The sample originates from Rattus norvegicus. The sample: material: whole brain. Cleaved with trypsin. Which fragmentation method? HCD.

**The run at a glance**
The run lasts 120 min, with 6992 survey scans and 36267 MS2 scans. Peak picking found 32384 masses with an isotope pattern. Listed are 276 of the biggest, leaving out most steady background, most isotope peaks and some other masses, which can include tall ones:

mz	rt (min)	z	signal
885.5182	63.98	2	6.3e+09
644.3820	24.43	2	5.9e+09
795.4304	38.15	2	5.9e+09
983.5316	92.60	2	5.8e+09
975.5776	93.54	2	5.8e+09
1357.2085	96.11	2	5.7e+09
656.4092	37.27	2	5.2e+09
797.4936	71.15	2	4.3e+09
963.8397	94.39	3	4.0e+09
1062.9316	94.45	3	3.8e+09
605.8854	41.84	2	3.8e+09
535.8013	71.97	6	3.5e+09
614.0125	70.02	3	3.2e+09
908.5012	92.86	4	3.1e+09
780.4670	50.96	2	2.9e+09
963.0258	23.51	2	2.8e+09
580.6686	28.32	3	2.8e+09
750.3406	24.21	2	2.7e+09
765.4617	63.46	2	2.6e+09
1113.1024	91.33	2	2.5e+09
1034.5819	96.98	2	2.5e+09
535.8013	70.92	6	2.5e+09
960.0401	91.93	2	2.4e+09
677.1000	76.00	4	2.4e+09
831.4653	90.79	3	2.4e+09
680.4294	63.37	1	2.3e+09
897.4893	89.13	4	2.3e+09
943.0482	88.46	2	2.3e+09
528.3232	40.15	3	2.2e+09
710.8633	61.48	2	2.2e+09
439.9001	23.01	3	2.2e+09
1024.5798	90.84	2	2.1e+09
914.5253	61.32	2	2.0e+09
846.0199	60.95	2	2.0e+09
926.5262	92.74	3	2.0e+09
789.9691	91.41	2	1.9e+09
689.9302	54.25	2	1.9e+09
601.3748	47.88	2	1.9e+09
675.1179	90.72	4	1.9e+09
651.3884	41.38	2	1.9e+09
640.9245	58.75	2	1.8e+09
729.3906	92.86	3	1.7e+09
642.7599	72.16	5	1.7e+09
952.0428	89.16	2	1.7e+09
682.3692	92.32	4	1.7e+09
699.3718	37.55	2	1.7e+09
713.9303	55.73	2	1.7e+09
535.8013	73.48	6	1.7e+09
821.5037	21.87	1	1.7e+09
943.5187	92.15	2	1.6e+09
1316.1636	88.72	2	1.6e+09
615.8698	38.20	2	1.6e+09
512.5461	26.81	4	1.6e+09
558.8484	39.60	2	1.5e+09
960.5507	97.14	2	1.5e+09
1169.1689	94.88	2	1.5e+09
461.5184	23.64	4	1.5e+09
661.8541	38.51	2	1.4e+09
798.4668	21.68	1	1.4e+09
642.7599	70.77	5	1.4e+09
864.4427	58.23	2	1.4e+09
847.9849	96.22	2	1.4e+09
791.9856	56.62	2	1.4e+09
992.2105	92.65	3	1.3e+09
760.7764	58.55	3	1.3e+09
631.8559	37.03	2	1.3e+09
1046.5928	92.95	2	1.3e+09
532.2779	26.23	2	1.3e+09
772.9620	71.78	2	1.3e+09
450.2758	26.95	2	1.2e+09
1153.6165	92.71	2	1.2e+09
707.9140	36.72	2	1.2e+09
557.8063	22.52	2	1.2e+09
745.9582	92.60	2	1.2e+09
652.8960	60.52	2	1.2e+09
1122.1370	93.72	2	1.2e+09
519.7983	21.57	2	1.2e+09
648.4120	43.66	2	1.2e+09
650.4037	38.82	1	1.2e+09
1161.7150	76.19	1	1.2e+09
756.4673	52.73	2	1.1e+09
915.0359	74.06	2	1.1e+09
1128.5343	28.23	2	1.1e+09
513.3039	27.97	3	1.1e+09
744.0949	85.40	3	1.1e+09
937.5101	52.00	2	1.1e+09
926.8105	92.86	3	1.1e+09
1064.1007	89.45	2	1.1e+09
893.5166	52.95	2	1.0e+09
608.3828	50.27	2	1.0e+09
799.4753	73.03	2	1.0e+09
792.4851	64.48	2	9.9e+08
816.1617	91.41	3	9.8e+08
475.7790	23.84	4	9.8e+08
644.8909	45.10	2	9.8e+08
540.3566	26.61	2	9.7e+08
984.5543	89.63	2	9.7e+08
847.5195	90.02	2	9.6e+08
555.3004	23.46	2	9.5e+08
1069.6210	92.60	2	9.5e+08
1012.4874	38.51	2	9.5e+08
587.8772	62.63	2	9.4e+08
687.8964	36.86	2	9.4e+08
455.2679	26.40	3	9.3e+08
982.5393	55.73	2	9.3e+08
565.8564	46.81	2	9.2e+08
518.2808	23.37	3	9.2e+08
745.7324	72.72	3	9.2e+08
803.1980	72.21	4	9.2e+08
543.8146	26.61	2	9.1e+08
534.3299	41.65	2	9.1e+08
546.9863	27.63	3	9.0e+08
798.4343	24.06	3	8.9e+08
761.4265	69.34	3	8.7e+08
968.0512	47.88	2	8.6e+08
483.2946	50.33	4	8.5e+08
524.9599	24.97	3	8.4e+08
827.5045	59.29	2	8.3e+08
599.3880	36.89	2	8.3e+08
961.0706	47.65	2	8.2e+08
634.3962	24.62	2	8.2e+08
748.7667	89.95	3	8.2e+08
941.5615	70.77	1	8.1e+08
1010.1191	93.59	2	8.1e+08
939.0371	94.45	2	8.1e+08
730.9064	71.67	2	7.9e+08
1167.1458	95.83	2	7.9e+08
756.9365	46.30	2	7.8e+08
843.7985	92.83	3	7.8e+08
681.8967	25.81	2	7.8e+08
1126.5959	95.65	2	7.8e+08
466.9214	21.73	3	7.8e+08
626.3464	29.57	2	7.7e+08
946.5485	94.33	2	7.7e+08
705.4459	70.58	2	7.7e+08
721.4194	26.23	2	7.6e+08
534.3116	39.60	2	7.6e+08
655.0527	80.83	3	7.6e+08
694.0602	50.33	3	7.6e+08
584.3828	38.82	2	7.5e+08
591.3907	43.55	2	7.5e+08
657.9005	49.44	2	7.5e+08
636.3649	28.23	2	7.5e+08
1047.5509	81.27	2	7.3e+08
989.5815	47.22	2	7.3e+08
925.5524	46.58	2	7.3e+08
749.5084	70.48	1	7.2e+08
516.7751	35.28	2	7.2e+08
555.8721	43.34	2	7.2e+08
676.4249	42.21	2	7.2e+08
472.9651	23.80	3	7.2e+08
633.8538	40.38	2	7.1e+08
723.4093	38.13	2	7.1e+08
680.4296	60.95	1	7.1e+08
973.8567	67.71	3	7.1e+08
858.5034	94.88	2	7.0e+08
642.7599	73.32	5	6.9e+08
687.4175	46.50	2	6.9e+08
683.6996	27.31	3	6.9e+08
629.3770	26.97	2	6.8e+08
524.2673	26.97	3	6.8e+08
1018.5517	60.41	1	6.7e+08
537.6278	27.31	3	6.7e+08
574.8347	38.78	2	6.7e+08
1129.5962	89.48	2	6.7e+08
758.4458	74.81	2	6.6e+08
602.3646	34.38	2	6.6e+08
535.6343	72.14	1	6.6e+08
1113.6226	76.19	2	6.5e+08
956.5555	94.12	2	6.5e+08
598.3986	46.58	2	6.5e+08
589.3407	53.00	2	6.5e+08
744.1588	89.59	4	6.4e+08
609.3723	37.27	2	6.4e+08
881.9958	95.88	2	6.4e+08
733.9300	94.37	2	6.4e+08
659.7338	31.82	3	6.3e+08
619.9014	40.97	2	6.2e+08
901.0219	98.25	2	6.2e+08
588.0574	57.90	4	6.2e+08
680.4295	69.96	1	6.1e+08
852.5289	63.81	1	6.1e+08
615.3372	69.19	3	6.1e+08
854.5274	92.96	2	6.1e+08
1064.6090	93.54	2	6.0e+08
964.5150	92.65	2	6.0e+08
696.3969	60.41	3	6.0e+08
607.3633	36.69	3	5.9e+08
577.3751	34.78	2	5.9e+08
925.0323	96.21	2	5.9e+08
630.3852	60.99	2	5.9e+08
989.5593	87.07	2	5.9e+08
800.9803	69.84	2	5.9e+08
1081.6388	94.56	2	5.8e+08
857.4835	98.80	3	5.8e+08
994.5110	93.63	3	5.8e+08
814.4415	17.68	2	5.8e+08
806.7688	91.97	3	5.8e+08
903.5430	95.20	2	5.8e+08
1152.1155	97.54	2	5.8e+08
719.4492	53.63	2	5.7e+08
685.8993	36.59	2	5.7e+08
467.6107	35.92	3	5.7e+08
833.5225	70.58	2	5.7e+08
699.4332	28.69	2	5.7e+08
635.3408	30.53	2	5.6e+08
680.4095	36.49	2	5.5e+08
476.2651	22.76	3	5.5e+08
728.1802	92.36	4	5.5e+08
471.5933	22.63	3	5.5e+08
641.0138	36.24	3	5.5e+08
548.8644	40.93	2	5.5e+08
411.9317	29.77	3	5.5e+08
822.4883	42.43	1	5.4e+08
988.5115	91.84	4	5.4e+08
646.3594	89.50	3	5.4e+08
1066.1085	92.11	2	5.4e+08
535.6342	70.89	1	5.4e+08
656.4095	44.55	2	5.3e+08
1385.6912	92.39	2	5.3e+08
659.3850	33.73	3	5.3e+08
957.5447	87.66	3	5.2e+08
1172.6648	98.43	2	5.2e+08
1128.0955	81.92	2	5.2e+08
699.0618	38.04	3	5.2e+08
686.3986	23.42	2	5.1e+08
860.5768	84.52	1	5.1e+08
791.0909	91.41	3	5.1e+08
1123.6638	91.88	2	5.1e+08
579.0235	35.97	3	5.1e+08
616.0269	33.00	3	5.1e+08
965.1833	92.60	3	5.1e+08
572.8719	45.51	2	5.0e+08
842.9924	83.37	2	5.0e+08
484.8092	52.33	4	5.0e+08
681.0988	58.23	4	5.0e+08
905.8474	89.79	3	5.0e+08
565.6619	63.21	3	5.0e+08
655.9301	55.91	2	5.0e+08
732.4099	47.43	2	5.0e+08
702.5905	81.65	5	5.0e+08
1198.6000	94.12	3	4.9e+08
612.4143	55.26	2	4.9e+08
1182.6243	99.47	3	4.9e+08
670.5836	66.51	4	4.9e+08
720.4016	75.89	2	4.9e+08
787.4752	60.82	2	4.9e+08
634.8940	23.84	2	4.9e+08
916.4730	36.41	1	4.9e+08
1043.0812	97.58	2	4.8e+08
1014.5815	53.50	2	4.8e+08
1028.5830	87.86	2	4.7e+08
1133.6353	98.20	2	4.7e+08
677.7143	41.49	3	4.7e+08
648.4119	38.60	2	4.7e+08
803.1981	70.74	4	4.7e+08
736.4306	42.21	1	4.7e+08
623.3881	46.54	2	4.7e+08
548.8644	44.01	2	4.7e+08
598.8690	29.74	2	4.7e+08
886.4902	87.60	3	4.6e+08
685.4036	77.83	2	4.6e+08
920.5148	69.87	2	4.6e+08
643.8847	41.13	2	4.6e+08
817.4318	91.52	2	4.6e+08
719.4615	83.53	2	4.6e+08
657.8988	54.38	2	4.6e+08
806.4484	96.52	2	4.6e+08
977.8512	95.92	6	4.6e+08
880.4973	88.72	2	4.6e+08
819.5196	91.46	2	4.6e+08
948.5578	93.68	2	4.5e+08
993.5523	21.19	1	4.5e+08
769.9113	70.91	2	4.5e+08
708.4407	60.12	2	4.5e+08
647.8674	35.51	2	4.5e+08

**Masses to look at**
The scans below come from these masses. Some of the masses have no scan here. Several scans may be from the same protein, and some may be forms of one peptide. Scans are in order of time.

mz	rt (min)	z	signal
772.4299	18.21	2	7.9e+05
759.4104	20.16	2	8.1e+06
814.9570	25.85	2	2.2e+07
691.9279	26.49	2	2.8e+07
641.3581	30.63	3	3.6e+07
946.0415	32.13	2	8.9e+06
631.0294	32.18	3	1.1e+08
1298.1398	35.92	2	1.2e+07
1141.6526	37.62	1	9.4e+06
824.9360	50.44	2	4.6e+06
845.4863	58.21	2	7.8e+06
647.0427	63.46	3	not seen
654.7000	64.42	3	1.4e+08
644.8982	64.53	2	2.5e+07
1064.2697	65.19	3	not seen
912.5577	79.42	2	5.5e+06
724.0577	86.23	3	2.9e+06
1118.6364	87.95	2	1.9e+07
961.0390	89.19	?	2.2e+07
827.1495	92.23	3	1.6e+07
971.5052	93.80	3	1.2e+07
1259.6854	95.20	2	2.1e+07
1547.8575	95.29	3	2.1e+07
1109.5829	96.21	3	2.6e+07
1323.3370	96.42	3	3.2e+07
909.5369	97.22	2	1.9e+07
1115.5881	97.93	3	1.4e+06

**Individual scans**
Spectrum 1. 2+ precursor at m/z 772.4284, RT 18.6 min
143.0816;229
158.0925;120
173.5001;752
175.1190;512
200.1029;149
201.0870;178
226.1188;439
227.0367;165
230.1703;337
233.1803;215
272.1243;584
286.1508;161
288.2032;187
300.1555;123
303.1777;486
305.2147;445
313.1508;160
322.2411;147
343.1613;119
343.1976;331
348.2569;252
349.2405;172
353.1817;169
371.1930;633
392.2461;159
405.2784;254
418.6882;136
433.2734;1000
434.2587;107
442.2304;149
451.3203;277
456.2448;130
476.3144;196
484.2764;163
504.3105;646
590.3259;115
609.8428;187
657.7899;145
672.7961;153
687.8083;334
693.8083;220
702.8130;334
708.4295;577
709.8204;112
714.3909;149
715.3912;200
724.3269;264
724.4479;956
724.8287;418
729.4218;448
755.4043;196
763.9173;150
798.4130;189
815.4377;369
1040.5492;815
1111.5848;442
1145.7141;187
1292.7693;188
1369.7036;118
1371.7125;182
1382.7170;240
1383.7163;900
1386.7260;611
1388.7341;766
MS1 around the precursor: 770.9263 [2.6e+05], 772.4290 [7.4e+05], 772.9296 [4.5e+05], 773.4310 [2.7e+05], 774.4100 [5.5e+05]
Match: (+304.21)-QAPQPQSSLQR
Est. probability: 0.90
Assignments: 433.2734 b1 | 1040.5492 y9 | 504.3105 b2 | 175.1190 y1 | 303.1777 y2 | 729.4218 b4 | 305.2147 whole tag | 1111.5848 y10 | 815.4377 y7 | 405.2784 a1 | 476.3144 a2 | 798.4130 y7-NH3 | 286.1508 y2-NH3 | 313.1508 PQS internal | 763.9173 precursor-NH3²⁺ | 158.0925 y1-NH3 | 590.3259 y5

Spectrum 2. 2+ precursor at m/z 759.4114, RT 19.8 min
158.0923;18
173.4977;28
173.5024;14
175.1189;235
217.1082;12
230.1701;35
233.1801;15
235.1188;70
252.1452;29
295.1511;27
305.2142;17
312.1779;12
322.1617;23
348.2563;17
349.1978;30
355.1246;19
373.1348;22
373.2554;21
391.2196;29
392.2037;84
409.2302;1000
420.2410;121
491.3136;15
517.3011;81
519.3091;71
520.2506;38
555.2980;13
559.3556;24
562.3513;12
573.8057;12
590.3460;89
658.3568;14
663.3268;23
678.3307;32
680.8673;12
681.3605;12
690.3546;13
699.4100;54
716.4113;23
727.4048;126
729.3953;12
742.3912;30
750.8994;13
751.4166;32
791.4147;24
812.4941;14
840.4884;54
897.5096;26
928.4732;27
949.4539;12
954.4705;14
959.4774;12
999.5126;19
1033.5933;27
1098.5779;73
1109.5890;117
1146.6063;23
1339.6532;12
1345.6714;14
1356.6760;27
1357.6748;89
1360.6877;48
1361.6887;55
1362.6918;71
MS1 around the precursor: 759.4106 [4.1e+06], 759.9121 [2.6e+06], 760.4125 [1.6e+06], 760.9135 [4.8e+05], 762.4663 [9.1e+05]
Match: (+304.21)-DVAHLGPDPHR
Est. probability: 0.99
Assignments: 409.2302 y3 | 175.1189 y1 | 727.4048 b4 | 420.2410 b1 | 1109.5890 b8 | 590.3460 b3 | 392.2037 y3-NH3 | 1098.5779 y10 | 519.3091 b2 | 235.1188 PH internal | 699.4100 a4 | 840.4884 b5 | 678.3307 y6 | 391.2196 y3-H2O | 295.1511 y2-NH3 | 928.4732 y8 | 897.5096 b6 | 791.4147 y7 | 999.5126 y9 | 158.0923 y1-NH3 | 305.2142 whole tag | 491.3136 a2 | 812.4941 a5 | 555.2980 b8²⁺ | 750.8994 precursor-NH3²⁺ | 562.3513 a3 | 312.1779 y2

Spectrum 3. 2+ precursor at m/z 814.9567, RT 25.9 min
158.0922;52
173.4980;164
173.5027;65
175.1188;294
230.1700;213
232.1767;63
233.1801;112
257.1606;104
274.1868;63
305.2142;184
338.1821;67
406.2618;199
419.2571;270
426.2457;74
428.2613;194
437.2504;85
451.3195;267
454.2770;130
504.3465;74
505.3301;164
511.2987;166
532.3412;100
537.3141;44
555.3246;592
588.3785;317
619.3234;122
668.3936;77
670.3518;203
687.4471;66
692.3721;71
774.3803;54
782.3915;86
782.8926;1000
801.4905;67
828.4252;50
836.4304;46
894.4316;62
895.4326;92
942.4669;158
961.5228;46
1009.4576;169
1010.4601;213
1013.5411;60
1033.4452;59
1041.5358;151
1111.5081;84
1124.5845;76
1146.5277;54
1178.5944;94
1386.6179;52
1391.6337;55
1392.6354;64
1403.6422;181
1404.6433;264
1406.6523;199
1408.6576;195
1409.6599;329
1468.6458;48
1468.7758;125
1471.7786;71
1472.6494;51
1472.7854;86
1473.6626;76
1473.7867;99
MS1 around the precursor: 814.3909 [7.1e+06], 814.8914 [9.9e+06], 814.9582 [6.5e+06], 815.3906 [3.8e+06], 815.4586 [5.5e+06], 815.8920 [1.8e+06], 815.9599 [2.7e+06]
Match: (+304.21)-TVYC(+57.02)NVHK(+304.21)
Est. probability: 0.99
Assignments: 588.3785 y2 | 451.3195 y1 | 406.2618 b1 | 305.2142 whole tag | 505.3301 b2 | 942.4669 b5 | 1041.5358 b6 | 1178.5944 b7 | 668.3936 b3 | 1124.5845 y6 | 801.4905 y4 | 687.4471 y3 | 1013.5411 a6 | 828.4252 b4 | 961.5228 y5
Probably mixed in: (+304.21)-NLC(+57.02)SDDTPM(+15.99)VR, 2+, precursor 814.39. Ions: 175.1188 y1 | 274.1868 y2 | 532.3412 b2 | 619.3234 y5 | 692.3721 b3 | 894.4316 b5 | 1009.4576 b6

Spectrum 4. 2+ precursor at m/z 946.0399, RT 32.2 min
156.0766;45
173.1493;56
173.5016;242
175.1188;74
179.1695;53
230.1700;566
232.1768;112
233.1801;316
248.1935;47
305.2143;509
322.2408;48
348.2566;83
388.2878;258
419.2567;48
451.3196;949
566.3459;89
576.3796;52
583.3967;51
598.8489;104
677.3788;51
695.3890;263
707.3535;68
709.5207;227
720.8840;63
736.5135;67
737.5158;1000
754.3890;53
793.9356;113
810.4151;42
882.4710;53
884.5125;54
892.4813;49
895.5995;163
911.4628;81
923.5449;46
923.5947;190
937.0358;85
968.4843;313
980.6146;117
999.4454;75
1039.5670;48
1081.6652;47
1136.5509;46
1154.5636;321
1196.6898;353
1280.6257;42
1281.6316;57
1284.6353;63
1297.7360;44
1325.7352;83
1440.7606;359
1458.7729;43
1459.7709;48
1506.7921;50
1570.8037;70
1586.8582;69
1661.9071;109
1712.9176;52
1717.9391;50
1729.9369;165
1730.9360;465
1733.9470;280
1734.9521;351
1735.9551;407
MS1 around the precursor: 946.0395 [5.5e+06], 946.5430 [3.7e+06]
Match: (+304.21)-K(+304.21)WGTDEDK(+304.21)
Est. probability: 0.99
Assignments: 737.5158 b1 | 451.3196 y1 | 305.2143 whole tag | 1440.7606 b7 | 1196.6898 b5 | 1154.5636 y7 | 968.4843 y6 | 695.3890 y3 | 709.5207 a1 | 923.5947 b2 | 895.5995 a2 | 980.6146 b3 | 598.8489 b5²⁺ | 566.3459 y2 | 937.0358 precursor-H2O²⁺ | 1325.7352 b6 | 911.4628 y5 | 720.8840 b7²⁺ | 677.3788 y3-H2O | 1081.6652 b4 | 1136.5509 y7-H2O | 1297.7360 a6 | 810.4151 y4

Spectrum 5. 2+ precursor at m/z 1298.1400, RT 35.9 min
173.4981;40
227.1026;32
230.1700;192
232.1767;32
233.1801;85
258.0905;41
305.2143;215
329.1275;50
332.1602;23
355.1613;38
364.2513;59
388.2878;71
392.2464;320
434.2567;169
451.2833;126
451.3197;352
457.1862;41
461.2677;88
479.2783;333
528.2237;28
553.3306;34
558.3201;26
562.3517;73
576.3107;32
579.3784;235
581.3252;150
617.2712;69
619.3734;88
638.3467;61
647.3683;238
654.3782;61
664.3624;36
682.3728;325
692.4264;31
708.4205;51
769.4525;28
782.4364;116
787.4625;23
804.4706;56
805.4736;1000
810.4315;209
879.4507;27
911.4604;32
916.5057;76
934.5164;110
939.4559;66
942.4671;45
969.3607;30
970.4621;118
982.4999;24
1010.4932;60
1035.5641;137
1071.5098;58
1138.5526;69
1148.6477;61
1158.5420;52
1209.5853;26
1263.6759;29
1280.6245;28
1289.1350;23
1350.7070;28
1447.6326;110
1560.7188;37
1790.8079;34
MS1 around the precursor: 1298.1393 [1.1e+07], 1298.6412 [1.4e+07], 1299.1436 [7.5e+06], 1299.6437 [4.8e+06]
Match: (+304.21)-SSPAYC(+57.02)TSSSDITEPEQK(+304.21)
Est. probability: 0.99
Assignments: 805.4736 y4 | 451.3197 y1 | 479.2783 b2 | 392.2464 b1 | 647.3683 b4 | 579.3784 y2 | 305.2143 whole tag | 810.4315 b5 | 1035.5641 y6 | 451.2833 a2 | 970.4621 b6 | 782.4364 a5 | 1447.6326 b11 | 934.5164 y5 | 461.2677 b2-H2O | 619.3734 a4 | 916.5057 y5-H2O | 562.3517 y2-NH3 | 1148.6477 y7 | 364.2513 a1 | 1071.5098 b7 | 1158.5420 b8 | 708.4205 y3 | 942.4671 a6 | 355.1613 PEQ internal | 1560.7188 b12 | 1790.8079 b14 | 227.1026 EP internal | 1263.6759 y8 | 1350.7070 y9 | 558.3201 b3-H2O | 332.1602 PAY internal | 787.4625 y4-H2O | 1289.1350 precursor-H2O²⁺

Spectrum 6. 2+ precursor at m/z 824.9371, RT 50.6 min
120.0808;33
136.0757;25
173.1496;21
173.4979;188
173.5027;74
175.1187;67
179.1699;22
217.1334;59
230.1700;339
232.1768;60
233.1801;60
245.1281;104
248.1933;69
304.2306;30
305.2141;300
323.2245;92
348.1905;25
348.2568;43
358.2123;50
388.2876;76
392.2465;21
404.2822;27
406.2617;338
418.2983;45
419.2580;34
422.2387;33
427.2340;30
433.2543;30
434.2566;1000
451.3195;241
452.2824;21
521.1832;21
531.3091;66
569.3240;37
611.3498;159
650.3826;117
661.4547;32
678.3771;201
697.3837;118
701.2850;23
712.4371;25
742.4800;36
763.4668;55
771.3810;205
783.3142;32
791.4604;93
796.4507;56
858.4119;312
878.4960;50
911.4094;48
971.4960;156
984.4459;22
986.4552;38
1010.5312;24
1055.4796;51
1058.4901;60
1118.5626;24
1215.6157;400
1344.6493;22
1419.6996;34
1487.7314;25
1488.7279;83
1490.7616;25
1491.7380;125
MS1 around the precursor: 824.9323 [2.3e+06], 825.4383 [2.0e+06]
Match: (+304.21)-EPFLSC(+57.02)C(+57.02)K(+304.21)
Est. probability: 0.99
Assignments: 434.2566 b1 | 1215.6157 y7 | 406.2617 a1 | 858.4119 y4 | 305.2141 whole tag | 451.3195 y1 | 771.3810 y3 | 678.3771 b3 | 611.3498 y2 | 971.4960 y5 | 650.3826 a3 | 245.1281 PF internal | 791.4604 b4 | 531.3091 b2 | 217.1334 PF-CO internal | 763.4668 a4 | 878.4960 b5 | 358.2123 PFL internal | 120.0808 immonium F | 348.1905 FLS internal | 1118.5626 y6 | 521.1832 LSC(+57.02)C(+57.02) internal

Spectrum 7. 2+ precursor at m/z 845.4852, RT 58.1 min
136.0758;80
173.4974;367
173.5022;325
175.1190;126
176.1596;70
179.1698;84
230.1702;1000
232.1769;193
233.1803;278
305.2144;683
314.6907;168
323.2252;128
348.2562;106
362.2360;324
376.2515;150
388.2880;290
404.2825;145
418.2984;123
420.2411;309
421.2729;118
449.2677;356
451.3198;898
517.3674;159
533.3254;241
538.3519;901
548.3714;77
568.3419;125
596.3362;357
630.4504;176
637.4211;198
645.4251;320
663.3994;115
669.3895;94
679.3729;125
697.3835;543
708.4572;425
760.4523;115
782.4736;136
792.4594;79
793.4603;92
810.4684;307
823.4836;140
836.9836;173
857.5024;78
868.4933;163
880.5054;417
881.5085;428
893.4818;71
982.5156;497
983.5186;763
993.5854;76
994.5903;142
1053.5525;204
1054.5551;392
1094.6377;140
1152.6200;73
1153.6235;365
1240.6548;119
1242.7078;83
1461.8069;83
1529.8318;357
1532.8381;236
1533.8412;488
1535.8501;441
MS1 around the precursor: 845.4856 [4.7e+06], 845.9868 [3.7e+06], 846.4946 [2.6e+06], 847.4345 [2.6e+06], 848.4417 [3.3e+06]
Match: (+304.21)-GSFTIGDAVSK(+304.21)
Est. probability: 0.99
Assignments: 538.3519 y2 | 451.3198 y1 | 305.2144 whole tag | 697.3835 b4 | 982.5156 b7 | 881.5085 y6 13C | 708.4572 y4 | 880.5054 y6 | 596.3362 b3 | 449.2677 b2 | 362.2360 b1 | 810.4684 b5 | 1053.5525 b8 | 637.4211 y3 | 823.4836 y5 | 1094.6377 y8 | 782.4736 a5 | 679.3729 b4-H2O | 568.3419 a3 | 421.2729 a2 | 669.3895 a4 | 792.4594 b5-H2O | 993.5854 y7 | 1152.6200 b9

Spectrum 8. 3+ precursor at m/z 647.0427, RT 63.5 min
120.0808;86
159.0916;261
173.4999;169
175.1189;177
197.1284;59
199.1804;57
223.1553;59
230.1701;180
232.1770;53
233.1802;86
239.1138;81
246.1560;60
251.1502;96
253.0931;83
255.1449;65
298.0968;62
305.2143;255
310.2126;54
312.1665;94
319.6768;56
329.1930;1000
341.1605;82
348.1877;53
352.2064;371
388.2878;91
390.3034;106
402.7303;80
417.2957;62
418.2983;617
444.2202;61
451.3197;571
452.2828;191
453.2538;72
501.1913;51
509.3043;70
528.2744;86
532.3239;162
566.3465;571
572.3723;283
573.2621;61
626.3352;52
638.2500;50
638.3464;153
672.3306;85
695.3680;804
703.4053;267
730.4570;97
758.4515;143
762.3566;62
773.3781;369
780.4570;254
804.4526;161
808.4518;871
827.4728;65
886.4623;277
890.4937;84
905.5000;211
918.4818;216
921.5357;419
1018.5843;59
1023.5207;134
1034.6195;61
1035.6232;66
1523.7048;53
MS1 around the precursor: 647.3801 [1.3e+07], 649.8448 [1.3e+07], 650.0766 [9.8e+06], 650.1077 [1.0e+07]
Match: (+304.21)-FGEGIIITTHDK(+304.21)
Est. probability: 0.99
Assignments: 808.4518 b5 | 695.3680 b4 | 566.3465 y2 | 451.3197 y1 | 921.5357 b6 | 352.2064 y3²⁺ | 703.4053 y3 | 305.2143 whole tag | 780.4570 a5 | 905.5000 y5 | 452.2828 b1 | 804.4526 y4 | 638.3464 b3 | 120.0808 immonium F | 253.0931 HD internal | 239.1138 TH internal | 402.7303 y4²⁺ | 453.2538 y5²⁺ | 509.3043 b2 | 1035.6232 b7 13C | 1034.6195 b7 | 1018.5843 y6

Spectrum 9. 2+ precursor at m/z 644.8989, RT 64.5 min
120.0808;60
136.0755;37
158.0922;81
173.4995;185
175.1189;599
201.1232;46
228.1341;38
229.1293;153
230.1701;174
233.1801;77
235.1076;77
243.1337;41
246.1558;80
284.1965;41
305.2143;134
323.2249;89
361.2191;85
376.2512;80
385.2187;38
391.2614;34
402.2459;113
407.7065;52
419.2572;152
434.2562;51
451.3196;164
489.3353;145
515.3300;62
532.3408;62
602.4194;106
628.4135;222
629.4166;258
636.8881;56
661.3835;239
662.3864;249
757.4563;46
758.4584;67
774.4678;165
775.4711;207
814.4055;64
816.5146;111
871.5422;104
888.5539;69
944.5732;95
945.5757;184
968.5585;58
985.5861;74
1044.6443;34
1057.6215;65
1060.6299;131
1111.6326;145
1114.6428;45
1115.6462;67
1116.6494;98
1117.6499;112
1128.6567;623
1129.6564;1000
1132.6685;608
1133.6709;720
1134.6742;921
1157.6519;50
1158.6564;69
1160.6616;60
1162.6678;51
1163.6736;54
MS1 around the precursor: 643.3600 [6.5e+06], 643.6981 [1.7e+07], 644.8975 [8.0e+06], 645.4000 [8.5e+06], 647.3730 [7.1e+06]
Match: (+304.21)-NLELLGVAR
Est. probability: 0.99
Assignments: 175.1189 y1 | 661.3835 b3 | 628.4135 y6 | 774.4678 b4 | 229.1293 y2-NH3 | 419.2572 b1 | 305.2143 whole tag | 402.2459 y4 | 944.5732 b6 | 158.0922 y1-NH3 | 246.1558 y2 | 515.3300 y5 | 532.3408 b2 | 757.4563 y7 | 284.1965 LLG internal | 228.1341 GVA internal | 385.2187 y4-NH3 | 391.2614 a1

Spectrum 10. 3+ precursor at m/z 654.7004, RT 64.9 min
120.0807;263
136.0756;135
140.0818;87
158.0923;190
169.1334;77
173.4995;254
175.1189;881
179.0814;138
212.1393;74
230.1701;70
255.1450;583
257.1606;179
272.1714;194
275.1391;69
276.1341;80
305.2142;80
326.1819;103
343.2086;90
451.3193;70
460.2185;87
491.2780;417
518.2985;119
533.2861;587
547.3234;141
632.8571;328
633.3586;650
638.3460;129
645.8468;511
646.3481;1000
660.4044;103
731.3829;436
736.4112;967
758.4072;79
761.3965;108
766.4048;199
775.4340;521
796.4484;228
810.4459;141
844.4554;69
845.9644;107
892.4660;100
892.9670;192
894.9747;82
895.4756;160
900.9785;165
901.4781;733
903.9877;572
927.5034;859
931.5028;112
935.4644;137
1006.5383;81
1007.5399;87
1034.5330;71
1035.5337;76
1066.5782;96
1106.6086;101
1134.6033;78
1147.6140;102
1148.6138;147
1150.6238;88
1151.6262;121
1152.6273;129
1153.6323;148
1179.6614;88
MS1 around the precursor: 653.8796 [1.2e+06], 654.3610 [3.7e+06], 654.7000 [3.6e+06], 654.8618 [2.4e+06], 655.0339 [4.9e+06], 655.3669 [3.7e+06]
Match: (+304.21)-ADFQLRPVPSGFAPR
Est. probability: 0.99
Assignments: 736.4112 y13²⁺ | 175.1189 y1 | 927.5034 y9 | 255.1450 y2-NH3 | 731.3829 y7 | 491.2780 b2 | 120.0807 immonium F | 766.4048 b4 | 272.1714 y2 | 158.0923 y1-NH3 | 810.4459 b12²⁺ | 638.3460 b3 | 518.2985 b6²⁺ | 845.9644 b13²⁺ | 326.1819 y3-NH3 | 1066.5782 y10-NH3 | 343.2086 y3 | 1179.6614 y11-NH3 | 460.2185 PSGFA internal | 305.2142 whole tag | 276.1341 GFA internal

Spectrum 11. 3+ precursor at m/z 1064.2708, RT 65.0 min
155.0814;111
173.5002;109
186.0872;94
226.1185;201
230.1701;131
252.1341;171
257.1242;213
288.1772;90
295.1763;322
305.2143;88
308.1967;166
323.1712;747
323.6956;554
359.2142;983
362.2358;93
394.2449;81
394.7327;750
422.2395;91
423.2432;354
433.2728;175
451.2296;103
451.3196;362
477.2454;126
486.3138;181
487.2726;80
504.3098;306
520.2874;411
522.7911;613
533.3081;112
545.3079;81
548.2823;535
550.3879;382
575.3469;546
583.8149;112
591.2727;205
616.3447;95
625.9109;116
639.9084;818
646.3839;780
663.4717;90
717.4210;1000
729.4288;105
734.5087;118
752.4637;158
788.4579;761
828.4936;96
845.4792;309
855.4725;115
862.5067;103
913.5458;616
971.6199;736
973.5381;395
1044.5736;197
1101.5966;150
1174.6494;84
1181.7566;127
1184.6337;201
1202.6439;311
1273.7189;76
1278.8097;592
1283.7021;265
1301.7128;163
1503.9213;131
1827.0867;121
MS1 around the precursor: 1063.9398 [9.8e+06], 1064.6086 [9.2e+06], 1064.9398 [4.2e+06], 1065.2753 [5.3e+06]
Match: (+304.21)-GAAAAAAGQAGTVPPGAPGAPPLPGM(+15.99)AIVK(+304.21)
Est. probability: 0.95
Assignments: 717.4210 b6 | 646.3839 b5 | 788.4579 b7 | 323.1712 PPGA internal | 971.6199 y7-CH4SO | 1278.8097 y10-CH4SO | 575.3469 b4 | 973.5381 b9 | 550.3879 y2 | 451.3196 y1 | 1202.6439 b12 | 845.4792 b8 | 504.3098 b3 | 1283.7021 b13-H2O | 257.1242 AGQ internal | 226.1185 PGA internal | 1184.6337 b12-H2O | 1044.5736 b10 | 433.2728 b2 | 252.1341 PPG internal | 308.1967 PPL internal | 1301.7128 b13 | 1101.5966 b11 | 1503.9213 y13-CH4SO | 1181.7566 y9-CH4SO | 477.2454 PPGAPG internal | 734.5087 y4 | 533.3081 PGAPPL internal | 451.2296 PGAPGA internal | 362.2358 b1 | 663.4717 y3 | 305.2143 whole tag | 1174.6494 a12 | 1273.7189 a13

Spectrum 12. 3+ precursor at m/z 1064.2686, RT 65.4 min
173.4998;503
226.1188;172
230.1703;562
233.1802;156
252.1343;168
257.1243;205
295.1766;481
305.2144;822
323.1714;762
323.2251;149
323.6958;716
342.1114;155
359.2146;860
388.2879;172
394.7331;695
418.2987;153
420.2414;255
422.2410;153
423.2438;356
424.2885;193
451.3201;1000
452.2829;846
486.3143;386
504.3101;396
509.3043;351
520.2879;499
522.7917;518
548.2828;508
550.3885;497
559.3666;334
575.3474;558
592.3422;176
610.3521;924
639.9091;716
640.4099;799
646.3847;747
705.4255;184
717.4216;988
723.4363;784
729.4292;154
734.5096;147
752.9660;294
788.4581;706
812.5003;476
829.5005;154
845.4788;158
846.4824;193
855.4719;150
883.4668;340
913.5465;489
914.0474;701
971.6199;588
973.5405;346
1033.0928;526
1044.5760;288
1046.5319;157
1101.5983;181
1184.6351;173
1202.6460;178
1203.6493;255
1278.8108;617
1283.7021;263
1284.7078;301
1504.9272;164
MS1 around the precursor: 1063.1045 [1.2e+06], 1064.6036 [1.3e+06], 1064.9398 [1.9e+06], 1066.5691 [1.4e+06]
Same precursor as scan 11 and at about the same time. The peaks in common include scan 11's b8, b9, b10, b11, b12, y1, y2 and y4.
Match: (+304.21)-GAAAAAAGQAGTVPPGAPGAPPLPGM(+15.99)AIVK(+304.21)
Est. probability: 0.90
Assignments: 451.3201 y1 | 717.4216 b6 | 305.2144 whole tag | 323.1714 PPGA internal | 646.3847 b5 | 788.4581 b7 | 1278.8108 y10-CH4SO | 971.6199 y7-CH4SO | 575.3474 b4 | 550.3885 y2 | 504.3101 b3 | 973.5405 b9 | 1284.7078 b13-H2O 13C | 1044.5760 b10 | 1283.7021 b13-H2O | 1203.6493 b12 13C | 257.1243 AGQ internal | 1101.5983 b11 | 1202.6460 b12 | 1184.6351 b12-H2O | 226.1188 PGA internal | 252.1343 PPG internal | 845.4788 b8 | 734.5096 y4

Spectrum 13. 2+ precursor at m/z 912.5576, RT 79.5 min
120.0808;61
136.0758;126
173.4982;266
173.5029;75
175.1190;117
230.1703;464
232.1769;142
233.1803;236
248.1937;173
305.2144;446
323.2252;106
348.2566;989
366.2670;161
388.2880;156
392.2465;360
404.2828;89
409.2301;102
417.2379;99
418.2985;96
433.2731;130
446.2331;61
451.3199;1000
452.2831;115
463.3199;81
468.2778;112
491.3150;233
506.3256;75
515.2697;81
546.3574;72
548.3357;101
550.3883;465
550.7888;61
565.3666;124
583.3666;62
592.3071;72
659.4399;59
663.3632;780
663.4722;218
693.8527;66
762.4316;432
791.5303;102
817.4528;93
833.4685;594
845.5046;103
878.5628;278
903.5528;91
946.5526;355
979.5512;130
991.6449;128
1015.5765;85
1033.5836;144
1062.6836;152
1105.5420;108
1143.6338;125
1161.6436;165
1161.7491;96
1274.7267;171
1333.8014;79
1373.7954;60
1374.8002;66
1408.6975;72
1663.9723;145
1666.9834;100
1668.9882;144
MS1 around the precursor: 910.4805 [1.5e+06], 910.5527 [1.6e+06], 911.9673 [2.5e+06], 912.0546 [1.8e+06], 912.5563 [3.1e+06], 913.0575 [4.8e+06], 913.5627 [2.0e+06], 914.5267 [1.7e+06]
Match: (+304.21)-SVGDVALSQIVK(+304.21)
Est. probability: 0.99
Assignments: 451.3199 y1 | 663.3632 b4 | 833.4685 b6 | 550.3883 y2 | 305.2144 whole tag | 762.4316 b5 | 392.2465 b1 | 946.5526 b7 | 878.5628 y5 | 491.3150 b2 | 663.4722 y3 | 1274.7267 b10 | 1161.6436 b9 | 1062.6836 y7 | 1033.5836 b8 | 991.6449 y6 | 1143.6338 b9-H2O | 791.5303 y4 | 548.3357 b3 | 1161.7491 y8 | 903.5528 precursor-H2O²⁺ | 1015.5765 b8-H2O | 463.3199 a2 | 1333.8014 y10 | 1374.8002 b11 13C | 1373.7954 b11

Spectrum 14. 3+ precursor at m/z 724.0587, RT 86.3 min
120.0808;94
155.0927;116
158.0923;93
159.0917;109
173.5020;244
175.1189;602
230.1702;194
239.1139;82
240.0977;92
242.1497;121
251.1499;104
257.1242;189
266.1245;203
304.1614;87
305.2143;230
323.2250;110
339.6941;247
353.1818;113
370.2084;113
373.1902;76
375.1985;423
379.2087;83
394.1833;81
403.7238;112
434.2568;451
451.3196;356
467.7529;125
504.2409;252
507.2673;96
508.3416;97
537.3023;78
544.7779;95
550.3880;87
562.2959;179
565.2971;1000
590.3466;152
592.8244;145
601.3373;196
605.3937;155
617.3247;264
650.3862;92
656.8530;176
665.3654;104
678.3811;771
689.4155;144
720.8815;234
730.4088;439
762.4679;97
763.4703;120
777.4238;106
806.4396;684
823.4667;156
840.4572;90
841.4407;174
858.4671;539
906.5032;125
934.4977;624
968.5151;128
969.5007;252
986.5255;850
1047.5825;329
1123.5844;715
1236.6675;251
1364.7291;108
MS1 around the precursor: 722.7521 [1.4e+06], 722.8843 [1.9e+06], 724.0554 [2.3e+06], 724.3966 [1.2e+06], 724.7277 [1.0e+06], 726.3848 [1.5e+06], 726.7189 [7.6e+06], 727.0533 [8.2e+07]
Match: (+304.21)-EMLQQLHQQLLEAER
Est. probability: 0.99
Assignments: 565.2971 b2 | 986.5255 y8 | 678.3811 b3 | 1123.5844 y9 | 806.4396 b4 | 934.4977 b5 | 175.1189 y1 | 858.4671 y7 | 434.2568 b1 | 730.4088 y6 | 375.1985 y3 | 1047.5825 b6 | 617.3247 y5 | 504.2409 y4 | 969.5007 y8-NH3 | 1236.6675 y10 | 720.8815 b9²⁺ | 305.2143 whole tag | 266.1245 HQ internal | 257.1242 QQ internal | 562.2959 y9²⁺ | 656.8530 b8²⁺ | 841.4407 y7-NH3 | 592.8244 b7²⁺ | 968.5151 y8-H2O | 906.5032 a5 | 242.1497 LQ internal | 370.2084 LQQ internal | 1364.7291 y11 | 777.4238 b10²⁺ | 251.1499 LH internal | 507.2673 QQLH internal | 158.0923 y1-NH3 | 650.3862 a3 | 840.4572 y7-H2O | 304.1614 y2 | 379.2087 QLH internal | 394.1833 HQQ internal | 537.3023 a2 | 373.1902 MLQ internal

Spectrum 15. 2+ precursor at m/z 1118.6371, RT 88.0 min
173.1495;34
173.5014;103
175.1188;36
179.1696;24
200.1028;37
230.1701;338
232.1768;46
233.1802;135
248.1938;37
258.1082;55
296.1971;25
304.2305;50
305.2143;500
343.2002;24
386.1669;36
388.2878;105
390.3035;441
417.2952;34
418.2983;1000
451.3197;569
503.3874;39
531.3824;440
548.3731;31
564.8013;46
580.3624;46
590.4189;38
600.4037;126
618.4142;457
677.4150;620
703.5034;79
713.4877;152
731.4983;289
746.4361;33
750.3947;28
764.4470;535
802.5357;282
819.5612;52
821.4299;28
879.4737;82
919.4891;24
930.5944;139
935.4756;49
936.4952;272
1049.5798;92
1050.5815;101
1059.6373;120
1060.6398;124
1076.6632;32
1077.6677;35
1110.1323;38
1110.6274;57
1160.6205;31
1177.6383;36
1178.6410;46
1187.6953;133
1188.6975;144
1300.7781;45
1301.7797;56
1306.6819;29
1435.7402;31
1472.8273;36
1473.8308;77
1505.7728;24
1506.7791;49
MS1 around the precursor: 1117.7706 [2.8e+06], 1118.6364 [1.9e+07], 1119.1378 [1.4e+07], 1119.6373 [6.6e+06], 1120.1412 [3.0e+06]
Match: (+304.21)-ILSLAQEQIGDSPEK(+304.21)
Est. probability: 0.99
Assignments: 418.2983 b1 | 677.4150 y3 | 451.3197 y1 | 764.4470 y4 | 305.2143 whole tag | 618.4142 b3 | 390.3035 a1 | 531.3824 b2 | 731.4983 b4 | 802.5357 b5 | 936.4952 y6 | 713.4877 b4-H2O | 1188.6975 b8 13C | 930.5944 b6 | 1187.6953 b8 | 600.4037 b3-H2O | 1060.6398 b7 13C | 1059.6373 b7 | 1050.5815 y7 13C | 1049.5798 y7 | 879.4737 y5 | 703.5034 a4 | 1110.6274 precursor-NH3²⁺ 13C | 1301.7797 b9 13C | 258.1082 QE internal | 1178.6410 y8 13C | 580.3624 y2 | 1300.7781 b9 | 503.3874 a2 | 590.4189 a3 | 1110.1323 precursor-NH3²⁺ | 200.1028 AQ internal | 1177.6383 y8 | 1472.8273 b11 | 386.1669 QEQ internal | 746.4361 y4-H2O | 1160.6205 y8-NH3 | 1306.6819 y9 | 1505.7728 y11

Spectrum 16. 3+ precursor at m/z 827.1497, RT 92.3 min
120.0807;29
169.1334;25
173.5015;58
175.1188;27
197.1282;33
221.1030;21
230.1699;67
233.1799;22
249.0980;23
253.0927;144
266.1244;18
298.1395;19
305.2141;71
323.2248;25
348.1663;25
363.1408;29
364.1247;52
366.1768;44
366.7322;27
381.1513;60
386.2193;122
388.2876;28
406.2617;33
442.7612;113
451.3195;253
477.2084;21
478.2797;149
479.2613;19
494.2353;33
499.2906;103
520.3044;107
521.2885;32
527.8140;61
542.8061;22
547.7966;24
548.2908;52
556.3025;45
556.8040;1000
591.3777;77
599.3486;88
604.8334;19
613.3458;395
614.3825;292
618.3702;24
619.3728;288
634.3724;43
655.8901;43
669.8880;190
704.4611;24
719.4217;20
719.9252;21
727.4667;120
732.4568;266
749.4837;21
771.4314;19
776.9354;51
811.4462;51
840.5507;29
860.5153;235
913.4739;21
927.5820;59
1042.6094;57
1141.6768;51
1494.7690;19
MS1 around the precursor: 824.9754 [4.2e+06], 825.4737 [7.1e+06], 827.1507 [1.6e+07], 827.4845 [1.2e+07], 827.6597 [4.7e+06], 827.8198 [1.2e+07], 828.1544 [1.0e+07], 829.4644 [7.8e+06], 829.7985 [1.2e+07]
Match: (+304.21)-TNVIQHDLLVDSLIYK(+304.21)
Est. probability: 0.99
Assignments: 556.8040 b7²⁺ | 613.3458 b8²⁺ | 614.3825 y2 | 619.3728 b3 | 732.4568 b4 | 451.3195 y1 | 860.5153 b5 | 669.8880 b9²⁺ | 478.2797 VIQH internal | 253.0927 HD internal | 727.4667 y3 | 520.3044 b2 | 499.2906 b6²⁺ | 591.3777 a3 | 305.2141 whole tag | 381.1513 QHD internal | 927.5820 y5 | 1042.6094 y6 | 548.2908 b7-NH3²⁺ | 811.4462 b12-H2O²⁺ | 776.9354 b11²⁺ | 1141.6768 y7 | 366.1768 HDL internal | 494.2353 IQHD internal | 406.2617 b1 | 840.5507 y4 | 547.7966 b7-H2O²⁺ | 704.4611 a4 | 719.9252 b10²⁺ 13C | 719.4217 b10²⁺ | 479.2613 HDLL internal | 604.8334 b8-NH3²⁺ | 266.1244 QH internal

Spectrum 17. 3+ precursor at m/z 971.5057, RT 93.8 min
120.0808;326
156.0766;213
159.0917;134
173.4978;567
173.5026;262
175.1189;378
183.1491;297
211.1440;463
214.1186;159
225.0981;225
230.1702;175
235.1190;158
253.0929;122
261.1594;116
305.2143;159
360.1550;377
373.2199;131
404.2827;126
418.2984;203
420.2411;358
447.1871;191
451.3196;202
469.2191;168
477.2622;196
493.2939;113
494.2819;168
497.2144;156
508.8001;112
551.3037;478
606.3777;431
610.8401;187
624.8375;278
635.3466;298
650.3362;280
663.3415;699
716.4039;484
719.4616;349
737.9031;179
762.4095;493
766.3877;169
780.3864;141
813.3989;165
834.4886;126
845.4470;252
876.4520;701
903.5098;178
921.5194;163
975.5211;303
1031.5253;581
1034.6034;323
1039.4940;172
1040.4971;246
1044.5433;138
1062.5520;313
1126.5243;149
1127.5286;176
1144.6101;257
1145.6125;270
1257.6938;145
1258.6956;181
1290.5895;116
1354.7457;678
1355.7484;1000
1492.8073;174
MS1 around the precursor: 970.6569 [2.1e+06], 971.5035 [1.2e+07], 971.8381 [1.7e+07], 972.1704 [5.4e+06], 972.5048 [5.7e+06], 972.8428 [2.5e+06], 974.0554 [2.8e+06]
Match: (+304.21)-DGWVNVSPFDHPLIWEGNASLVR
Est. probability: 0.99
Assignments: 1355.7484 y12 13C | 876.4520 b5 | 663.3415 b3 | 1354.7457 y12 | 1031.5253 y9 | 762.4095 b4 | 716.4039 y7 | 175.1189 y1 | 360.1550 PFD internal | 420.2411 b1 | 120.0808 immonium F | 1062.5520 b7 | 975.5211 b6 | 635.3466 a3 | 1145.6125 y10 13C | 1144.6101 y10 | 845.4470 y8 | 477.2622 b2 | 447.1871 SPFD internal | 1258.6956 y11 13C | 305.2143 whole tag | 497.2144 PFDH internal | 1257.6938 y11 | 1044.5433 b7-H2O | 159.0917 immonium W

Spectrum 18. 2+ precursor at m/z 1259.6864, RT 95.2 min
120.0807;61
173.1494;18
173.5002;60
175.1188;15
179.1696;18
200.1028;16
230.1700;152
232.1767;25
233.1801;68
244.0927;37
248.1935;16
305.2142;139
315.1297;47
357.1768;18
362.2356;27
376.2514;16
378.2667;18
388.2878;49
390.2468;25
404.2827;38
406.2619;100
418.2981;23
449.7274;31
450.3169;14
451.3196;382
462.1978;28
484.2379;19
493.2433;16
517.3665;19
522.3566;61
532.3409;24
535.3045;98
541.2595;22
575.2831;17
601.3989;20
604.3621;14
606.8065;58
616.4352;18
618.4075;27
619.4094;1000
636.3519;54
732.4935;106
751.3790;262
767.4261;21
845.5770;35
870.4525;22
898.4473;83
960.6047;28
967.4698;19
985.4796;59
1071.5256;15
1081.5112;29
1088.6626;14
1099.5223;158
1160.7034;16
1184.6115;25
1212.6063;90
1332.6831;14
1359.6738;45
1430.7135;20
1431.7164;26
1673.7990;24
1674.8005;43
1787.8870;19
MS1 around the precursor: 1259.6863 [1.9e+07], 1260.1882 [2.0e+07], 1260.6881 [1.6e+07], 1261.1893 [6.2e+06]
Match: (+304.21)-TETDFSNLFAQDLLPAK(+304.21)
Est. probability: 0.99
Assignments: 619.4094 y3 | 451.3196 y1 | 751.3790 b4 | 1099.5223 b7 | 305.2142 whole tag | 732.4935 y4 | 406.2619 b1 | 535.3045 b2 | 1212.6063 b8 | 898.4473 b5 | 120.0807 immonium F | 522.3566 y2 | 985.4796 b6 | 636.3519 b3 | 315.1297 AQD internal | 1359.6738 b9 | 1674.8005 b12 13C | 244.0927 QD internal | 845.5770 y5 | 1081.5112 b7-H2O | 960.6047 y6 | 462.1978 FAQD internal | 1431.7164 b10 13C | 1184.6115 a8 | 1673.7990 b12 | 870.4525 a5 | 601.3989 y3-H2O | 1430.7135 b10 | 967.4698 b6-H2O | 378.2667 a1 | 357.1768 QDL internal | 200.1028 AQ internal | 1071.5256 a7 | 1088.6626 y7

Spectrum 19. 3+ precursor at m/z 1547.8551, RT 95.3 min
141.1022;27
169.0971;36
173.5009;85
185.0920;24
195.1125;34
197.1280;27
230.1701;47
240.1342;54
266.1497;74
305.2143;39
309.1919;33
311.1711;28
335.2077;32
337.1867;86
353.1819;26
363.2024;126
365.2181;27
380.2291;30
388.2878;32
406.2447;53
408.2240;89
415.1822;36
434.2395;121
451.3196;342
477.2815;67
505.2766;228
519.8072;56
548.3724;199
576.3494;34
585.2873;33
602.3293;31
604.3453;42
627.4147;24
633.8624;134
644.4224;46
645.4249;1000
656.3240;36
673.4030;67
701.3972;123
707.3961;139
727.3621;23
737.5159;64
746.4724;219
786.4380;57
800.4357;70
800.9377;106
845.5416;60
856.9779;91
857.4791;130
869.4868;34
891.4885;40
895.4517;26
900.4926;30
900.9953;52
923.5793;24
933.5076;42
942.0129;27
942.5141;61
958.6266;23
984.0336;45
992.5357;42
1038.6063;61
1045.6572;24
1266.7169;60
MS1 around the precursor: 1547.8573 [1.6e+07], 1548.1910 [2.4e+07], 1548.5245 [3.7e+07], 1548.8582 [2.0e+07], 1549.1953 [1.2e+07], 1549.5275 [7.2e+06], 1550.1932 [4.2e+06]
Match: (+304.21)-K(+304.21)GEDLDFWLSTTPPPAAAPVPAPSTEGLAASIVTPPK(+304.21)
Est. probability: 0.90
Assignments: 645.4249 y3 | 451.3196 y1 | 505.2766 PPPAAA internal | 746.4724 y4 | 548.3724 y2 | 707.3961 b7²⁺ | 633.8624 b6²⁺ | 857.4791 b9²⁺ 13C | 363.2024 PPPA internal | 434.2395 PPPAA internal | 800.9377 b8²⁺ 13C | 856.9779 b9²⁺ | 408.2240 PPAAA internal | 337.1867 PPAA internal | 266.1497 PPA internal | 800.4357 b8²⁺ | 737.5159 b1 | 1038.6063 b4 | 845.5416 y5 | 1266.7169 b6 | 519.8072 b4²⁺ | 240.1342 PAA internal | 900.9953 b10²⁺ 13C | 992.5357 b12-H2O²⁺ | 891.4885 b10-H2O²⁺ | 305.2143 whole tag | 415.1822 GEDL internal | 169.0971 PA internal | 195.1125 PP internal | 576.3494 b5²⁺ | 585.2873 PSTEGL internal | 900.4926 b10²⁺ | 311.1711 PAAA internal | 141.1022 PA-CO internal | 942.0129 b11-H2O²⁺ | 197.1280 PV internal | 365.2181 APVP internal | 353.1819 PAPS internal | 627.4147 y3-H2O | 1045.6572 y7 | 185.0920 PS internal | 923.5793 b3 | 958.6266 y6

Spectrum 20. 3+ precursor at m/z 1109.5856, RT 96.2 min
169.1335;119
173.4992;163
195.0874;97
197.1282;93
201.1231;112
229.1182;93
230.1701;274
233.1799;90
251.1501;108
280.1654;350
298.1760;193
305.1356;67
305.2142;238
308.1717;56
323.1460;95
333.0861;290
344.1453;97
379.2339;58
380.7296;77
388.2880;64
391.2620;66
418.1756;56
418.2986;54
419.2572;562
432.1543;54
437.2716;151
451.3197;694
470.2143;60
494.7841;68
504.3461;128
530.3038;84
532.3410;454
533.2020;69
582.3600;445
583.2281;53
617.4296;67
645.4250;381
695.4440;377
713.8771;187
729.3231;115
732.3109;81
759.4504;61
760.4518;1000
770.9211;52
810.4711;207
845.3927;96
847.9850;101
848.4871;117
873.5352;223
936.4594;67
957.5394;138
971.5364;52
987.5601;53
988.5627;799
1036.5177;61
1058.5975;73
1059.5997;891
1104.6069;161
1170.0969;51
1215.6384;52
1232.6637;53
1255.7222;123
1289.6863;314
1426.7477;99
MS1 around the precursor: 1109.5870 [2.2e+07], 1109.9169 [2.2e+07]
Match: (+304.21)-NLLDIDAPVTVC(+57.02)GDIHGQFFDLMK(+304.21)
Est. probability: 0.99
Assignments: 760.4518 b4 | 1059.5997 b7 | 988.5627 b6 | 451.3197 y1 | 419.2572 b1 | 532.3410 b2 | 582.3600 y2 | 645.4250 b3 | 695.4440 y3 | 280.1654 PVT-H2O internal | 1289.6863 y8 | 333.0861 C(+57.02)GD internal | 305.2142 whole tag | 873.5352 b5 | 810.4711 y4 | 298.1760 PVT internal | 713.8771 y9²⁺ | 1104.6069 y6 | 957.5394 y5 | 504.3461 a2 | 1255.7222 b9 | 169.1335 PV-CO internal | 201.1231 VT internal | 251.1501 IH internal | 1426.7477 y9 | 195.0874 HG internal | 344.1453 DID internal | 323.1460 HGQ internal | 197.1282 PV internal | 229.1182 LD internal | 617.4296 a3 | 936.4594 y13²⁺ | 391.2620 a1 | 1036.5177 y15²⁺ | 470.2143 HGQF internal | 308.1717 IHG internal | 418.1756 TVC(+57.02)G internal | 432.1543 VC(+57.02)GD internal | 1232.6637 y7 | 1215.6384 y7-NH3 | 971.5364 b6-NH3 | 1170.0969 y18²⁺

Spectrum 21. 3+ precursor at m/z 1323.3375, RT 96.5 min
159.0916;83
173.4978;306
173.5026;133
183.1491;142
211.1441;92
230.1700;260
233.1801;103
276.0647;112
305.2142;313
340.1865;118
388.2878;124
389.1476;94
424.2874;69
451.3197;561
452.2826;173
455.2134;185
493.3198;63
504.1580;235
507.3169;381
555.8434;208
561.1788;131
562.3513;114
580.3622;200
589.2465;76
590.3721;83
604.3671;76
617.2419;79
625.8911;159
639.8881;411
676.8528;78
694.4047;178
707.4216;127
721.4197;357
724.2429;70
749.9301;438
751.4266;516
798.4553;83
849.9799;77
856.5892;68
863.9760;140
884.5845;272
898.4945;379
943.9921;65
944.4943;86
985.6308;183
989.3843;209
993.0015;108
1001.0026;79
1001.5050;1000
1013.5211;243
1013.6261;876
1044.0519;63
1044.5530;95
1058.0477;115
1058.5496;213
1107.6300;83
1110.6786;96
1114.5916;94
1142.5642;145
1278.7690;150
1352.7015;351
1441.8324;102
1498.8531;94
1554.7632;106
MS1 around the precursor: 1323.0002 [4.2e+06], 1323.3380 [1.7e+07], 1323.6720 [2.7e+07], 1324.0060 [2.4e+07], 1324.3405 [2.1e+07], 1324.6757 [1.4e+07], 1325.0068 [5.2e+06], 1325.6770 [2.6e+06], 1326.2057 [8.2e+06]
Match: (+304.21)-FK(+304.21)EPPAYGPMC(+57.02)DILWSDPLEDFGNEK(+304.21)
Est. probability: 0.99
Assignments: 1001.5050 b12²⁺ | 1013.6261 b3 | 451.3197 y1 | 751.4266 y4 | 749.9301 b8²⁺ | 639.8881 b6²⁺ | 507.3169 b3²⁺ | 898.4945 y5 | 721.4197 b7²⁺ | 1352.7015 y9 | 305.2142 whole tag | 884.5845 b2 | 1013.5211 y6 | 504.1580 PMC(+57.02)D internal | 1058.5496 b13²⁺ 13C | 555.8434 b4²⁺ | 580.3622 y2 | 455.2134 DPLE internal | 985.6308 a3 | 694.4047 y3 | 452.2826 b1 | 1278.7690 b6 | 1142.5642 y7 | 183.1491 PL-CO internal | 863.9760 b10²⁺ | 340.1865 PLE internal | 1058.0477 b13²⁺ | 562.3513 y2-H2O | 276.0647 C(+57.02)D internal | 993.0015 b12-NH3²⁺ | 1554.7632 y11 | 1441.8324 b7 | 1110.6786 b4 | 1498.8531 b8 | 389.1476 C(+57.02)DI internal | 1114.5916 b14²⁺ | 211.1441 PL internal | 944.4943 b11²⁺ 13C | 798.4553 b9²⁺ | 159.0916 immonium W | 617.2419 PMC(+57.02)DI internal | 676.8528 y9²⁺ | 604.3671 b5²⁺ | 424.2874 a1 | 856.5892 a2 | 943.9921 b11²⁺

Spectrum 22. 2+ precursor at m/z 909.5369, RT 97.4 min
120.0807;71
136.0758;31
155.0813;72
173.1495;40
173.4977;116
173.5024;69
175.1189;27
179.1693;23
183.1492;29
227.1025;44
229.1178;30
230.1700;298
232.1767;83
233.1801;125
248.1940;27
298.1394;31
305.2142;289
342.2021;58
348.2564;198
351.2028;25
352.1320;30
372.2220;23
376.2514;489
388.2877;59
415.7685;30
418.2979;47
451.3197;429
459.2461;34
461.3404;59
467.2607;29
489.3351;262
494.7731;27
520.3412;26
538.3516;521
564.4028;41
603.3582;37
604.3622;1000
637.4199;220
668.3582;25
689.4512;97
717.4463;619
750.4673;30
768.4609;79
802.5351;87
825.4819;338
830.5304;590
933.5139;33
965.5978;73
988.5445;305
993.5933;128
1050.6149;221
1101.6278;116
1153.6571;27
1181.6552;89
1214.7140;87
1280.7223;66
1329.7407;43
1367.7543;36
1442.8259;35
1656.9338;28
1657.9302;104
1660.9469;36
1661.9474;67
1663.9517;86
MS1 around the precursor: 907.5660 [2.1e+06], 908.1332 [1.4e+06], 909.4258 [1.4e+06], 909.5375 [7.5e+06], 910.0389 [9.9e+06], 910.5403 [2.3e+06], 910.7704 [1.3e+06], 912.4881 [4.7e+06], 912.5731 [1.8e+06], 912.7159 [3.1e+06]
Match: (+304.21)-ALDLLYGMVSK(+304.21)
Est. probability: 0.99
Assignments: 604.3622 b3 | 717.4463 b4 | 830.5304 b5 | 538.3516 y2 | 376.2514 b1 | 451.3197 y1 | 825.4819 y5 | 988.5445 y6 | 305.2142 whole tag | 489.3351 b2 | 1050.6149 b7 | 637.4199 y3 | 348.2564 a1 | 993.5933 b6 | 1101.6278 y7 | 689.4512 a4 | 1181.6552 b8 | 802.5351 a5 | 1214.7140 y8 | 768.4609 y4 | 965.5978 a6 | 1280.7223 b9 | 461.3404 a2 | 342.2021 LDL internal | 1329.7407 y9 | 1367.7543 b10 | 1442.8259 y10 | 136.0758 immonium Y | 352.1320 YGM internal | 229.1178 LD internal | 1153.6571 a8 | 494.7731 y6²⁺ | 520.3412 y2-H2O

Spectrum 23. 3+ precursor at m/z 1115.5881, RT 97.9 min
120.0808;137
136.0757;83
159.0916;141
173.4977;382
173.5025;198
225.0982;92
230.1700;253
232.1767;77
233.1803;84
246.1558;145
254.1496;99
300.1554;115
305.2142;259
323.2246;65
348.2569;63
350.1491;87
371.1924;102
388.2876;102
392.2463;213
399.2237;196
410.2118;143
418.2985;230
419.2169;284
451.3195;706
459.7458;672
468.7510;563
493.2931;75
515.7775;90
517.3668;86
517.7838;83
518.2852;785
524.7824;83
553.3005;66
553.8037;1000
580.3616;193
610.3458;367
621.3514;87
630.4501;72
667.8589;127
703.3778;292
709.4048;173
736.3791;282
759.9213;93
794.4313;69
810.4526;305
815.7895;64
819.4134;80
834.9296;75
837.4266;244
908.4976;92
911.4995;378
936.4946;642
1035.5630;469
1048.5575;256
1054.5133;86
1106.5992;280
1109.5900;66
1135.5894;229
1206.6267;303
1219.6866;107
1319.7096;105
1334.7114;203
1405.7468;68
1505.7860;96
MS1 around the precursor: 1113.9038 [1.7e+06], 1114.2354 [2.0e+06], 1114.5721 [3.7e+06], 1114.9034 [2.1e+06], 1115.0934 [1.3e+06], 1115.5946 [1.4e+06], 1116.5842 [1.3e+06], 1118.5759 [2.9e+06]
Match: (+304.21)-STQDTVVALDALSAYWIASHTTEEK(+304.21)
Est. probability: 0.99
Assignments: 451.3195 y1 | 936.4946 b6 | 1035.5630 b7 | 911.4995 y5 | 810.4526 y4 | 1206.6267 y8 | 736.3791 b4 | 1106.5992 b8 | 305.2142 whole tag | 1048.5575 y6 | 837.4266 b5 | 1135.5894 y7 | 392.2463 b1 | 1334.7114 b10 | 399.2237 VALD internal | 580.3616 y2 | 709.4048 y3 | 159.0916 immonium W | 300.1554 ALD internal | 1219.6866 b9 | 1319.7096 y9 | 371.1924 ALDA internal | 1505.7860 y10 | 225.0982 SH internal | 908.4976 a6 | 515.7775 y6-H2O²⁺ | 621.3514 b3 | 350.1491 YW internal | 524.7824 y6²⁺ | 136.0757 immonium Y | 819.4134 b5-H2O | 834.9296 y11²⁺ | 493.2931 b2 | 1405.7468 b11 | 1109.5900 precursor-H2O³⁺

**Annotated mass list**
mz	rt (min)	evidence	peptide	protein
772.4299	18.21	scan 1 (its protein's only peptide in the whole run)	(+304.21)-QAPQPQSSLQR	Gatad2b (rests on one peptide)
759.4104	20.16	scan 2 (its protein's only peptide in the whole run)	(+304.21)-DVAHLGPDPHR	Dpysl2 (rests on one peptide)
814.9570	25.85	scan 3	(+304.21)-TVYC(+57.02)NVHK(+304.21)	Trim28
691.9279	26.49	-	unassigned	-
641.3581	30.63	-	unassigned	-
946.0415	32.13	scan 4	(+304.21)-K(+304.21)WGTDEDK(+304.21)	Anxa3
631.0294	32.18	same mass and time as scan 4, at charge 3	(+304.21)-K(+304.21)WGTDEDK(+304.21)	Anxa3
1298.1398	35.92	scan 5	(+304.21)-SSPAYC(+57.02)TSSSDITEPEQK(+304.21)	Syngap1
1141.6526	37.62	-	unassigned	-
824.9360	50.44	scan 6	(+304.21)-EPFLSC(+57.02)C(+57.02)K(+304.21)	C4
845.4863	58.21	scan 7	(+304.21)-GSFTIGDAVSK(+304.21)	C4
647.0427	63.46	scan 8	(+304.21)-FGEGIIITTHDK(+304.21)	Ascc3
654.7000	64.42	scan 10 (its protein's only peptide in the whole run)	(+304.21)-ADFQLRPVPSGFAPR	Ttyh1 (rests on one peptide)
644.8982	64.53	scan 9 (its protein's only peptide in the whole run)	(+304.21)-NLELLGVAR	Mrpl18 (rests on one peptide)
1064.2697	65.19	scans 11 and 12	(+304.21)-GAAAAAAGQAGTVPPGAPGAPPLPGM(+15.99)AIVK(+304.21)	Trim28
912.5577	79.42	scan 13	(+304.21)-SVGDVALSQIVK(+304.21)	Ascc3
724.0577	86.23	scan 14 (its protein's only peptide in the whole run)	(+304.21)-EMLQQLHQQLLEAER	Armc9 (rests on one peptide)
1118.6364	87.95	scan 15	(+304.21)-ILSLAQEQIGDSPEK(+304.21)	C4
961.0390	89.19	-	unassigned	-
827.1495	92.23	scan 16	(+304.21)-TNVIQHDLLVDSLIYK(+304.21)	Tbc1d19
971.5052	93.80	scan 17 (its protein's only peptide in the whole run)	(+304.21)-DGWVNVSPFDHPLIWEGNASLVR	Sdsl (rests on one peptide)
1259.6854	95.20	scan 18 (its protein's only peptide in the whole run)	(+304.21)-TETDFSNLFAQDLLPAK(+304.21)	Gad1 (rests on one peptide)
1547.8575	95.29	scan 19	(+304.21)-K(+304.21)GEDLDFWLSTTPPPAAAPVPAPSTEGLAASIVTPPK(+304.21)	Ap3d1
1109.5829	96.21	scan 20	(+304.21)-NLLDIDAPVTVC(+57.02)GDIHGQFFDLMK(+304.21)	Ppp3ca
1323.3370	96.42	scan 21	(+304.21)-FK(+304.21)EPPAYGPMC(+57.02)DILWSDPLEDFGNEK(+304.21)	Ppp3ca
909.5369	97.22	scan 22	(+304.21)-ALDLLYGMVSK(+304.21)	Ap3d1
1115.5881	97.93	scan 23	(+304.21)-STQDTVVALDALSAYWIASHTTEEK(+304.21)	a variant or close relative of C4

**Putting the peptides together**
- Scans 3, 11 and 12: 2 peptides of Transcription intermediary factor 1-beta (Trim28, O08629). These scans cover residues 208-215 and 526-555 of its 835 residues.
- Scans 6, 7, 15 and 23: 4 peptides of Complement C4 (C4, P08649) or of its close relatives.
- Scans 8 and 13: 2 peptides of Activating signal cointegrator 1 complex subunit 3 (Ascc3, F1LPQ2). These scans cover residues 596-607 and 862-873 of its 2197 residues.
- Scans 19 and 22: 2 peptides of AP-3 complex subunit delta-1 (Ap3d1, F7F0K5). These scans cover residues 360-370 and 859-895 of its 1204 residues.
- Scans 20 and 21: 2 peptides of Protein phosphatase 3 catalytic subunit alpha (Ppp3ca, P63329). These scans cover residues 77-100 and 218-243 of its 521 residues.